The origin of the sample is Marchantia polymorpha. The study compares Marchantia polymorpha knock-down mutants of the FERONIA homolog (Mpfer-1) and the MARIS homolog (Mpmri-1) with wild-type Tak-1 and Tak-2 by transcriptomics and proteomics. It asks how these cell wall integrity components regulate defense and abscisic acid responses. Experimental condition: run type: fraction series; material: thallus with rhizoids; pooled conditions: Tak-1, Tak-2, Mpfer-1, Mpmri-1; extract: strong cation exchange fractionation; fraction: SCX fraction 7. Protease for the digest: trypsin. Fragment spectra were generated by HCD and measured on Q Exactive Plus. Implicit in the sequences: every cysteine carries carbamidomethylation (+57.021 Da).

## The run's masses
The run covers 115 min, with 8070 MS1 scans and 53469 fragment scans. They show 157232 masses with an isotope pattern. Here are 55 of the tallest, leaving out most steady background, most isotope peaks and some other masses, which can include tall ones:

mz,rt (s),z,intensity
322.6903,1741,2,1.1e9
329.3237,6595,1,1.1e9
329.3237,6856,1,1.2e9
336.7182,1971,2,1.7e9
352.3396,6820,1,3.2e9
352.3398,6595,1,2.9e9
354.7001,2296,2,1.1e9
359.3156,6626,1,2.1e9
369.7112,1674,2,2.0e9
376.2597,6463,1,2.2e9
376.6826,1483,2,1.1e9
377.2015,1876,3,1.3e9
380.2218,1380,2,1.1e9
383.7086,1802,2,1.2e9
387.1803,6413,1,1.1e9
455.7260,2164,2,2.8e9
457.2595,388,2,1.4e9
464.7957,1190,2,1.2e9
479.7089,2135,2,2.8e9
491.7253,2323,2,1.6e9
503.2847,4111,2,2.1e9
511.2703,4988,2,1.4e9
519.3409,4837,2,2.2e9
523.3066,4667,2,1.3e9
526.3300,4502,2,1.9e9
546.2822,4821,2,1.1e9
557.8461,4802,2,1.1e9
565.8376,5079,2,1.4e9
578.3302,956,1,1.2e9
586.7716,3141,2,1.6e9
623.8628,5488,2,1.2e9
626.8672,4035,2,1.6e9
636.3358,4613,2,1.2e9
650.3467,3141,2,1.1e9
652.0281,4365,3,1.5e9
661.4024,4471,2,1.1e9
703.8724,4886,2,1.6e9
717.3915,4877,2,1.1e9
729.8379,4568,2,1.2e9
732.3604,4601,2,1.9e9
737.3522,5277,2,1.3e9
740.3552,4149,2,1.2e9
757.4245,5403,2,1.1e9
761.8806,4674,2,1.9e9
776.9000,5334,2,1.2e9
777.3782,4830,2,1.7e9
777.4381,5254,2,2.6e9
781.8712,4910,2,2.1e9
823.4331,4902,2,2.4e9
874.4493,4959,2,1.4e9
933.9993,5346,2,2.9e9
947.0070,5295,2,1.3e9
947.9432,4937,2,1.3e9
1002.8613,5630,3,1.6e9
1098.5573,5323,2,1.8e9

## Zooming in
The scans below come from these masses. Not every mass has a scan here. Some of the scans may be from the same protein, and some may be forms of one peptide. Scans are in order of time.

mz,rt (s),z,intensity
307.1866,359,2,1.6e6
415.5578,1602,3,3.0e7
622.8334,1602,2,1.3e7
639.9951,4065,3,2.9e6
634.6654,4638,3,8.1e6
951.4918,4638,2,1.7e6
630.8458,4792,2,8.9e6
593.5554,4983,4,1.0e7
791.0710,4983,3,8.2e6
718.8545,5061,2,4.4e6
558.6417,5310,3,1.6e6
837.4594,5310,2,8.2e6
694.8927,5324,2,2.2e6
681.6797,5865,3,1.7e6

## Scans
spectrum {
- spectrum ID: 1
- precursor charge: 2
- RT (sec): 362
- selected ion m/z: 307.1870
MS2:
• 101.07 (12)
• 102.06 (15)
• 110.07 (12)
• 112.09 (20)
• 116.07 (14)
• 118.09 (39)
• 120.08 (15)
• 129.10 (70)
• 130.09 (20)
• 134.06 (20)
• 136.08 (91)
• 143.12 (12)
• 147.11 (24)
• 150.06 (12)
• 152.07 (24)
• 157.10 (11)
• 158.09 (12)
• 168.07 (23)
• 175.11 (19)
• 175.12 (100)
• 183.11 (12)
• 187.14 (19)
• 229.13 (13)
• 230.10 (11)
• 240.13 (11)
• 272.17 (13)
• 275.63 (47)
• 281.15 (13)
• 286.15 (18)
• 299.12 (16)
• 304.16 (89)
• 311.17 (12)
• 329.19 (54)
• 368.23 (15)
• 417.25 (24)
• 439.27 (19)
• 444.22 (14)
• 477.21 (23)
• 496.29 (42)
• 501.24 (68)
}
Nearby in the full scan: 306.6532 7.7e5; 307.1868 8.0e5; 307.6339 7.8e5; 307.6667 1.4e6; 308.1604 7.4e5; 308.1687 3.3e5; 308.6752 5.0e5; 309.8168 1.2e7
First choice: KPAAAGV (probable)
Labelled peaks: 118.09 y1 | 157.10 y2-18 | 175.11 y2 | 240.13 b6-17^2+ | 368.23 b4 | 439.27 b5 | 496.29 b6

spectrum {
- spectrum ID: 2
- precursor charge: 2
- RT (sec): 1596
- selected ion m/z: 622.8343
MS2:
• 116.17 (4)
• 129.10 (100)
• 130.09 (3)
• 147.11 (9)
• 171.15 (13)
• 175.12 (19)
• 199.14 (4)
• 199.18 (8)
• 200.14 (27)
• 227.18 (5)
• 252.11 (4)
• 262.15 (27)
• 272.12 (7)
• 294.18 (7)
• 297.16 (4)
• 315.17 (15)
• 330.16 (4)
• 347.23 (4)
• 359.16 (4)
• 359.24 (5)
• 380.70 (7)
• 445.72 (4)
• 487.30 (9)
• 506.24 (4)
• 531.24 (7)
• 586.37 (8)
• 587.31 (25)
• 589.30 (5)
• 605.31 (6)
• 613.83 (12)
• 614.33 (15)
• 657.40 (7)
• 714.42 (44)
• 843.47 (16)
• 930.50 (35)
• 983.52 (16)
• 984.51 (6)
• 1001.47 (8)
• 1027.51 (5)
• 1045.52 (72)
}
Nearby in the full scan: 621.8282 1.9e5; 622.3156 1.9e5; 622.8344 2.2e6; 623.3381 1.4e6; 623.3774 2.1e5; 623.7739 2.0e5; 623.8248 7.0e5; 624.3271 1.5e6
First choice: AKDSEGAVQALR (confident)
Labelled peaks: 175.12 y1 | 200.14 b2 | 297.16 b3-18 | 315.17 b3 | 359.24 y3 | 487.30 y4 | 531.24 b5 | 586.37 y5 | 587.31 y11^2+ | 613.83 p-18^2+ | 614.33 p-17^2+ | 657.40 y6 | 714.42 y7 | 843.47 y8 | 930.50 y9 | 1027.51 y10-18 | 1045.52 y10

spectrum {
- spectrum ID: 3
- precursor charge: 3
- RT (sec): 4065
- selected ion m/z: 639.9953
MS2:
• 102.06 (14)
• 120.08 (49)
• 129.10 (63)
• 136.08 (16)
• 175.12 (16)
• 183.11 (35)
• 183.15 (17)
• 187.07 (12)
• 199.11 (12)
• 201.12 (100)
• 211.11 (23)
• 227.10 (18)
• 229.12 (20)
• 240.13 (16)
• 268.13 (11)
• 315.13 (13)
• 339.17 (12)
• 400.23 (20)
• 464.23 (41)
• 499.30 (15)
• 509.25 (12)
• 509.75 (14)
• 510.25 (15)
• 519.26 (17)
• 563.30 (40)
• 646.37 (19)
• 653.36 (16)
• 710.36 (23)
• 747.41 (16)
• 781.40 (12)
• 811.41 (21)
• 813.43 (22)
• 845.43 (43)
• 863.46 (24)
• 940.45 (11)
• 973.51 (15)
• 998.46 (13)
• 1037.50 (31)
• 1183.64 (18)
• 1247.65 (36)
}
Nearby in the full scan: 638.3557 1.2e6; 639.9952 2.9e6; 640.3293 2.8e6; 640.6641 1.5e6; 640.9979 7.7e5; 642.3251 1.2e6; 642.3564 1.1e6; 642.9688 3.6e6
First choice: EVGAGEKPLPETFVAM[Oxidation]AR (confident)
Labelled peaks: 102.06 a1 | 120.08 imm F | 175.12 y1 | 187.07 internal GE | 199.11 internal PE-28 | 201.12 a2 | 211.11 b2-18 | 227.10 internal PE | 229.12 b2 | 268.13 b3-18 | 315.13 internal GAGE | 339.17 b4-18 | 400.23 y4-64 | 464.23 y4 | 499.30 y5-64 | 510.25 y9-18^2+ | 519.26 y9^2+ | 563.30 y5 | 646.37 y6-64 | 710.36 y6 | 747.41 y7-64 | 781.40 y14^2+ | 811.41 y7 | 813.43 y16-64^2+ | 845.43 y16^2+ | 863.46 b9-18 | 940.45 y8 | 973.51 y9-64 | 1037.50 y9 | 1183.64 y11-64 | 1247.65 y11

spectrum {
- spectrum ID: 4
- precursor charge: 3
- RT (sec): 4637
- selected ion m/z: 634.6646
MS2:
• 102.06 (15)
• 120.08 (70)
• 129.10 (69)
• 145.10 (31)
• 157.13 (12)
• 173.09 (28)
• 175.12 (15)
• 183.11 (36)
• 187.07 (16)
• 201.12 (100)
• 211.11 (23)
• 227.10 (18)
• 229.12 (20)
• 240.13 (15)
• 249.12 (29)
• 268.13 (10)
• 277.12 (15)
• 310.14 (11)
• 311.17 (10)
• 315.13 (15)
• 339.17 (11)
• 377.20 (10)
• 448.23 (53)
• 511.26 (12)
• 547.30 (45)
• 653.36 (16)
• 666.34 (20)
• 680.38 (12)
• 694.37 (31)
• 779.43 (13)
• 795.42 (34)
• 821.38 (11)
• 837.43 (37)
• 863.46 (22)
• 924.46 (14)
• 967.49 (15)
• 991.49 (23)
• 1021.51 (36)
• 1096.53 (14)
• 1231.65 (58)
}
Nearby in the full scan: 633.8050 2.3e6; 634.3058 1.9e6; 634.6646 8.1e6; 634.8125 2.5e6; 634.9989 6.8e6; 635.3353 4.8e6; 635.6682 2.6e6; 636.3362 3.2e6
Relative to scan 3, the neutral mass is about 15.99 Da lighter. Recurring here: that scan's b2 and y1. Shifted by that mass: scan 3's y4 to 448.23, y5 to 547.30, y6 to 694.37, y7 to 795.42, y8 to 924.46.
First choice: EVGAGEKPLPETFVAMAR (confident)
Labelled peaks: 102.06 a1 | 120.08 imm F | 175.12 y1 | 187.07 internal GE | 201.12 a2 | 211.11 b2-18 | 227.10 internal PE | 229.12 b2 | 249.12 internal TF | 268.13 b3-18 | 315.13 internal GAGE | 339.17 b4-18 | 377.20 y3 | 448.23 y4 | 511.26 y9^2+ | 547.30 y5 | 680.38 y12^2+ | 694.37 y6 | 795.42 y7 | 837.43 y16^2+ | 863.46 b9-18 | 924.46 y8 | 1021.51 y9 | 1231.65 y11
Further peaks fit a co-eluting peptide: TAEGMISFVEGK, 2+, precursor 634.81. Ions: 173.09 b2 | 666.34 y6 | 779.43 y7 | 967.49 y9 | 1096.53 y10

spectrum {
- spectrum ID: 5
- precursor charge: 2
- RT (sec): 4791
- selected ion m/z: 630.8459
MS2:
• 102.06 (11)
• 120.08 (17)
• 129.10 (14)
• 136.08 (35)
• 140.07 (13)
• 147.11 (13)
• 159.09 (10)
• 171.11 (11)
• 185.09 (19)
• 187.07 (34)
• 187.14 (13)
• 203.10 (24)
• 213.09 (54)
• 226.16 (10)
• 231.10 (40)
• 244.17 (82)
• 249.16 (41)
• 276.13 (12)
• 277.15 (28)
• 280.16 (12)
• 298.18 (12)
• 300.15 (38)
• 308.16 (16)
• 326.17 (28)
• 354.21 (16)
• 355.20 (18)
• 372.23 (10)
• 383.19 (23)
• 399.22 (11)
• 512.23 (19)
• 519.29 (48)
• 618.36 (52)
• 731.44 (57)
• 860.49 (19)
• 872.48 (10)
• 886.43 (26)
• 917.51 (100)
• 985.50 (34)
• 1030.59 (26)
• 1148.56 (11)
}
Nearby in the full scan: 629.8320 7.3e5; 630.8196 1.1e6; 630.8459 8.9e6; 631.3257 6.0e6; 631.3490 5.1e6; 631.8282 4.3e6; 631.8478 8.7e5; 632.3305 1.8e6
First choice: ETIGELVFQPK (confident)
Labelled peaks: 102.06 a1 | 120.08 imm F | 129.10 y1-18 | 147.11 y1 | 171.11 internal IG | 187.07 internal GE | 203.10 a2 | 213.09 b2-18 | 226.16 y2-18 | 231.10 b2 | 244.17 y2 | 276.13 internal FQ | 300.15 internal IGE | 326.17 b3-18 | 354.21 y3-18 | 355.20 y3-17 | 372.23 y3 | 383.19 b4-18 | 399.22 internal GELV | 512.23 b5-18 | 519.29 y4 | 618.36 y5 | 731.44 y6 | 860.49 y7 | 917.51 y8 | 1030.59 y9

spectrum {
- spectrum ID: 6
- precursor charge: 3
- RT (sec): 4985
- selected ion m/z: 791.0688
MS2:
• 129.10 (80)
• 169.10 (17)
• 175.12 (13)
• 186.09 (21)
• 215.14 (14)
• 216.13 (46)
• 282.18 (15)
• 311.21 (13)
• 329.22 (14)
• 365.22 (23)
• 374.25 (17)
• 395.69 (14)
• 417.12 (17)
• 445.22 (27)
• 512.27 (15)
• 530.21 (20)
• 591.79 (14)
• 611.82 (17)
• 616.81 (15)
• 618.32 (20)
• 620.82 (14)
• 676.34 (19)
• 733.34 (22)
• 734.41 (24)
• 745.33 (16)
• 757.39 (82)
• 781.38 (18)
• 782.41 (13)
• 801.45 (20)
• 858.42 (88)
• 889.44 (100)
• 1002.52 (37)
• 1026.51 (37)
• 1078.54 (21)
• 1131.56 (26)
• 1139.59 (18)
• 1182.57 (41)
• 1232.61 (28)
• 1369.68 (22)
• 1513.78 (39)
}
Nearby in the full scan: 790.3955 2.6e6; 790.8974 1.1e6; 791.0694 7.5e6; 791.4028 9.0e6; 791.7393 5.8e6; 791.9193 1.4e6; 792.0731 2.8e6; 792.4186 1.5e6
First choice: SKLDDDAIPALTEIVGDEDKAR (confident)
Labelled peaks: 169.10 internal PA | 175.12 y1 | 215.14 internal LT | 216.13 b2 | 282.18 internal AIP | 311.21 b3-18 | 329.22 b3 | 374.25 y3 | 395.69 y7^2+ | 417.12 internal DDDA | 445.22 y8^2+ | 512.27 internal PALTE | 611.82 b12-18^2+ | 616.81 y11^2+ | 618.32 y5 | 620.82 b12^2+ | 676.34 b13-18^2+ | 733.34 y6 | 745.33 b7 | 757.39 y14^2+ | 858.42 b8 | 889.44 y8 | 1002.52 y9 | 1026.51 b10 | 1078.54 y20^2+ | 1131.56 y10 | 1139.59 b11 | 1232.61 y11 | 1369.68 b13 | 1513.78 y14

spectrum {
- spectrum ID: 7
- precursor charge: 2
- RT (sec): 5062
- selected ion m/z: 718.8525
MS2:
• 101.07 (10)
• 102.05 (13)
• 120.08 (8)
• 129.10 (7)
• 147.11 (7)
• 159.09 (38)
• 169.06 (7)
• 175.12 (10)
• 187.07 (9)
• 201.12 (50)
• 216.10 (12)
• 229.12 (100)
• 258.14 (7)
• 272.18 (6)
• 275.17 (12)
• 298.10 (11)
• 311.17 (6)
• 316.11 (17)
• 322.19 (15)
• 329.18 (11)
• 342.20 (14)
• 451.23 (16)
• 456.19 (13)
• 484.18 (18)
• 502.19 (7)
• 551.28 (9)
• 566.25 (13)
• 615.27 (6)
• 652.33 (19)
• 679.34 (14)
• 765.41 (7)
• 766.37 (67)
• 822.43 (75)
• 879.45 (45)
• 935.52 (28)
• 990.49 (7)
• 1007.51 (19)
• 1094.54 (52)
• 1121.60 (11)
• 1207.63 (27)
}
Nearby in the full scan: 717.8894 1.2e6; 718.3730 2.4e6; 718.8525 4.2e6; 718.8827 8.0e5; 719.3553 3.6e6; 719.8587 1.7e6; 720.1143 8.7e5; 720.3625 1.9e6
First choice: EGEWLGLTFEQK (probable)
Labelled peaks: 101.07 imm Q | 102.05 a1 | 120.08 imm F | 129.10 y1-18 | 147.11 y1 | 159.09 imm W | 169.06 b2-18 | 187.07 b2 | 258.14 y2-17 | 275.17 y2 | 298.10 b3-18 | 316.11 b3 | 484.18 b4-18 | 502.19 b4 | 551.28 y4 | 615.27 b5 | 652.33 y5 | 765.41 y6 | 822.43 y7 | 935.52 y8 | 1121.60 y9
Further peaks fit a co-eluting peptide: VELSQLSLDEFR, 2+, precursor 718.37. Ions: 175.12 y1 | 229.12 b2 | 322.19 y2 | 342.20 b3 | 451.23 y3 | 566.25 y4 | 679.34 y5 | 766.37 y6 | 879.45 y7 | 1007.51 y8 | 1094.54 y9 | 1207.63 y10

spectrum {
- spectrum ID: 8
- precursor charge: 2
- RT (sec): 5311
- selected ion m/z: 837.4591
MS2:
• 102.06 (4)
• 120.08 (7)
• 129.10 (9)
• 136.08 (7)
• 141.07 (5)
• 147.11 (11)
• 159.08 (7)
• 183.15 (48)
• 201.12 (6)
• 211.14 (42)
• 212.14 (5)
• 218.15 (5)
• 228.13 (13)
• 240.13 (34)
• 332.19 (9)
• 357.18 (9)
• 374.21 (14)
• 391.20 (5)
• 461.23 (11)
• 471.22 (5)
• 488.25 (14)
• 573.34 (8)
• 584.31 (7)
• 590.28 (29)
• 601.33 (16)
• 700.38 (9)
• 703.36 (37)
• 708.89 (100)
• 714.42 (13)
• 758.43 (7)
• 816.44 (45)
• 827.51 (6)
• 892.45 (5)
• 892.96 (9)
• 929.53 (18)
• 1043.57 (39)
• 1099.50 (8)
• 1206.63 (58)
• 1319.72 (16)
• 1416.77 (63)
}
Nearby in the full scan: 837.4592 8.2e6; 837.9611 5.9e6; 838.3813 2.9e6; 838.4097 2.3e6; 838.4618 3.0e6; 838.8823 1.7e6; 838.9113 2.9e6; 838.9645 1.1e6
First choice: GTVPLYNLLIEENAK (confident)
Labelled peaks: 102.06 imm E | 129.10 y1-18 | 136.08 imm Y | 141.07 b2-18 | 147.11 y1 | 159.08 b2 | 183.15 internal PL-28 | 201.12 y2-17 | 211.14 internal PL | 218.15 y2 | 228.13 internal NL | 240.13 b3-18 | 332.19 y3 | 374.21 internal PLY | 391.20 internal LYN | 461.23 y4 | 488.25 internal PLYN | 590.28 y5 | 601.33 internal PLYNL | 700.38 y12-17^2+ | 703.36 y6 | 708.89 y12^2+ | 714.42 internal PLYNLL | 758.43 y13^2+ | 816.44 y7 | 929.53 y8 | 1043.57 y9 | 1206.63 y10 | 1319.72 y11 | 1416.77 y12

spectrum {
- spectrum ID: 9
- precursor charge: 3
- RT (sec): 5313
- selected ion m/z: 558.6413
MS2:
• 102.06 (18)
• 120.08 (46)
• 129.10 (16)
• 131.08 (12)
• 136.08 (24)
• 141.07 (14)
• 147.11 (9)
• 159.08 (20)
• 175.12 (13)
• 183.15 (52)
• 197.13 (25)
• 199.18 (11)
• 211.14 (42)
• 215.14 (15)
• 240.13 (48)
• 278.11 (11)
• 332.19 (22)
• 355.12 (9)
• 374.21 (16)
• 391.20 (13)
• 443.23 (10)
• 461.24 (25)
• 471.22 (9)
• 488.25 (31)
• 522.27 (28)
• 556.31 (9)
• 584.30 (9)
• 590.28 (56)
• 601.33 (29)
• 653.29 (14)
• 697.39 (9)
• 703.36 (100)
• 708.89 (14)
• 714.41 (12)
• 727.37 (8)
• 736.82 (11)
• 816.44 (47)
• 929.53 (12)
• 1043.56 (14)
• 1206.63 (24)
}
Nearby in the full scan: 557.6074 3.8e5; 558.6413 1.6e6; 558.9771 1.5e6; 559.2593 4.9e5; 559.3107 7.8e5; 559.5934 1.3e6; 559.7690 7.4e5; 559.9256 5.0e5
Same neutral mass as scan 8, in a different charge state and at about the same time. Shared peaks include scan 8's y4, y5, y6, y7, y8, y9, y10 and y12^2+.
First choice: GTVPLYNLLIEENAK (confident)
Labelled peaks: 102.06 imm E | 129.10 y1-18 | 131.08 a2 | 136.08 imm Y | 141.07 b2-18 | 147.11 y1 | 159.08 b2 | 183.15 internal PL-28 | 197.13 internal VP | 211.14 internal PL | 240.13 b3-18 | 278.11 internal YN | 332.19 y3 | 374.21 internal PLY | 391.20 internal LYN | 443.23 y4-18 | 461.24 y4 | 488.25 internal PLYN | 590.28 y5 | 601.33 internal PLYNL | 703.36 y6 | 708.89 y12^2+ | 714.41 internal PLYNLL | 727.37 b7-18 | 816.44 y7 | 929.53 y8 | 1043.56 y9 | 1206.63 y10

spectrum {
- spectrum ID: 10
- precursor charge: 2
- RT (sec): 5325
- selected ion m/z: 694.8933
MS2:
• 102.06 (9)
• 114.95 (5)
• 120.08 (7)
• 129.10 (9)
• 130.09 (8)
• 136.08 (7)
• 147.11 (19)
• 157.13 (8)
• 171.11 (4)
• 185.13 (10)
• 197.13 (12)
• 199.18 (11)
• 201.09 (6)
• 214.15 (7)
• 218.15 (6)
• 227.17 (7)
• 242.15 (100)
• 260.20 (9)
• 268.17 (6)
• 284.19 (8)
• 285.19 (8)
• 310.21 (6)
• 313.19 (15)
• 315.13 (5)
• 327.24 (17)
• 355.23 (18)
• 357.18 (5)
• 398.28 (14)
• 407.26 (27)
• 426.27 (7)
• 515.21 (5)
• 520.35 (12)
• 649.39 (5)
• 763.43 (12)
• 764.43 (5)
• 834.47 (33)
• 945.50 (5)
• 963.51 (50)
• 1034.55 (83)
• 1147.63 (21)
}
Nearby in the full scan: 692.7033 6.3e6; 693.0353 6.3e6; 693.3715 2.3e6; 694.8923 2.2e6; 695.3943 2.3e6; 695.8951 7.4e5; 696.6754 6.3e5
First choice: AGLLAEANEIFLK (confident)
Labelled peaks: 102.06 imm E | 120.08 imm F | 129.10 y1-18 | 130.09 y1-17 | 147.11 y1 | 157.13 internal LA-28 | 171.11 internal GL | 185.13 internal LA | 199.18 internal LL-28 | 201.09 internal AE | 214.15 a3 | 227.17 internal LL | 242.15 b3 | 260.20 y2 | 284.19 internal GLL | 315.13 internal EAN | 327.24 a4 | 355.23 b4 | 357.18 internal NEI | 398.28 a5 | 407.26 y3 | 426.27 b5 | 520.35 y4 | 649.39 y5 | 763.43 y6 | 834.47 y7 | 945.50 y8-18 | 963.51 y8 | 1034.55 y9 | 1147.63 y10

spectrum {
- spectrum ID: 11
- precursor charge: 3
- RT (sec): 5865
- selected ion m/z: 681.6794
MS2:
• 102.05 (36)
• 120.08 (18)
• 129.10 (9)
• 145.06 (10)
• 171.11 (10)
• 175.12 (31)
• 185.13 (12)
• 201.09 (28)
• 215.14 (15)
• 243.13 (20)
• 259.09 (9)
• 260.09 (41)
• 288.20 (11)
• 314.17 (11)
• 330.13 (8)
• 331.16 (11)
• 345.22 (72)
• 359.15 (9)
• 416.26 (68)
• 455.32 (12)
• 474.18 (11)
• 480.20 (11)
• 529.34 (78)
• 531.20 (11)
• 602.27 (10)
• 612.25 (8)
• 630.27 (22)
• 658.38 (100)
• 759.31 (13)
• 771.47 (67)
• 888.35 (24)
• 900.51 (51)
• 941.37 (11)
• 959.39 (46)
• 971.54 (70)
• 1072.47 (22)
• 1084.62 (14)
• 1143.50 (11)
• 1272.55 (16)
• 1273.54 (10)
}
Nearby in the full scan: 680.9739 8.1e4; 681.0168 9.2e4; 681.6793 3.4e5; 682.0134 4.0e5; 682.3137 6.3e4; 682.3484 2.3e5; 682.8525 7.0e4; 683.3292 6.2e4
First choice: SGDVDGVEEALAELEIAGIR (confident)
Labelled peaks: 102.05 imm E | 145.06 b2 | 171.11 internal GI | 175.12 y1 | 185.13 internal AL | 201.09 internal EA | 215.14 internal EL-28 | 243.13 internal EL | 259.09 internal EE | 260.09 b3 | 288.20 y2 | 314.17 internal EAL | 330.13 internal DVD | 331.16 a4 | 345.22 y3 | 359.15 b4 | 416.26 y4 | 474.18 b5 | 529.34 y5 | 531.20 b6 | 612.25 b7-18 | 630.27 b7 | 658.38 y6 | 759.31 b8 | 771.47 y7 | 888.35 b9 | 900.51 y8 | 959.39 b10 | 971.54 y9 | 1072.47 b11 | 1084.62 y10 | 1143.50 b12 | 1272.55 b13

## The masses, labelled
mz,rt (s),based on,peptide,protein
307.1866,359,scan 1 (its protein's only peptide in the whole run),KPAAAGV,Ribosomal protein L37 (A0A176VKT8) (rests on one peptide)
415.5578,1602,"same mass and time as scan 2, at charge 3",AKDSEGAVQALR,SAP domain-containing protein (A0A176W175)
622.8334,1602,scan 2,AKDSEGAVQALR,SAP domain-containing protein (A0A176W175)
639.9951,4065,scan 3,EVGAGEKPLPETFVAM[Oxidation]AR,SAP domain-containing protein (A0A176W175)
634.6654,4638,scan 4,EVGAGEKPLPETFVAMAR,SAP domain-containing protein (A0A176W175)
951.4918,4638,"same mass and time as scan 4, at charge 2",EVGAGEKPLPETFVAMAR,SAP domain-containing protein (A0A176W175)
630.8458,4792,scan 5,ETIGELVFQPK,SAP domain-containing protein (A0A176W175)
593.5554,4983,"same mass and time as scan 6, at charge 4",SKLDDDAIPALTEIVGDEDKAR,Nucleolar protein 56 (A0A176VUP9)
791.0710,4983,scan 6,SKLDDDAIPALTEIVGDEDKAR,Nucleolar protein 56 (A0A176VUP9)
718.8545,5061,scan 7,EGEWLGLTFEQK,SAP domain-containing protein (A0A176W175)
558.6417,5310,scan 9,GTVPLYNLLIEENAK,SAP domain-containing protein (A0A176W175)
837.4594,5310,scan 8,GTVPLYNLLIEENAK,SAP domain-containing protein (A0A176W175)
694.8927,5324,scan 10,AGLLAEANEIFLK,SAP domain-containing protein (A0A176W175)
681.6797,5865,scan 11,SGDVDGVEEALAELEIAGIR,SAP domain-containing protein (A0A176W175)

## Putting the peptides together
- Scans 2, 3, 4, 5, 7, 8, 9, 10 and 11: 7 peptides of SAP domain-containing protein (AXG93_4324s1300, A0A176W175). These scans cover residues 278-297, 313-324, 326-343, 382-394, 402-416, 712-722 and 900-911 of its 1168 residues.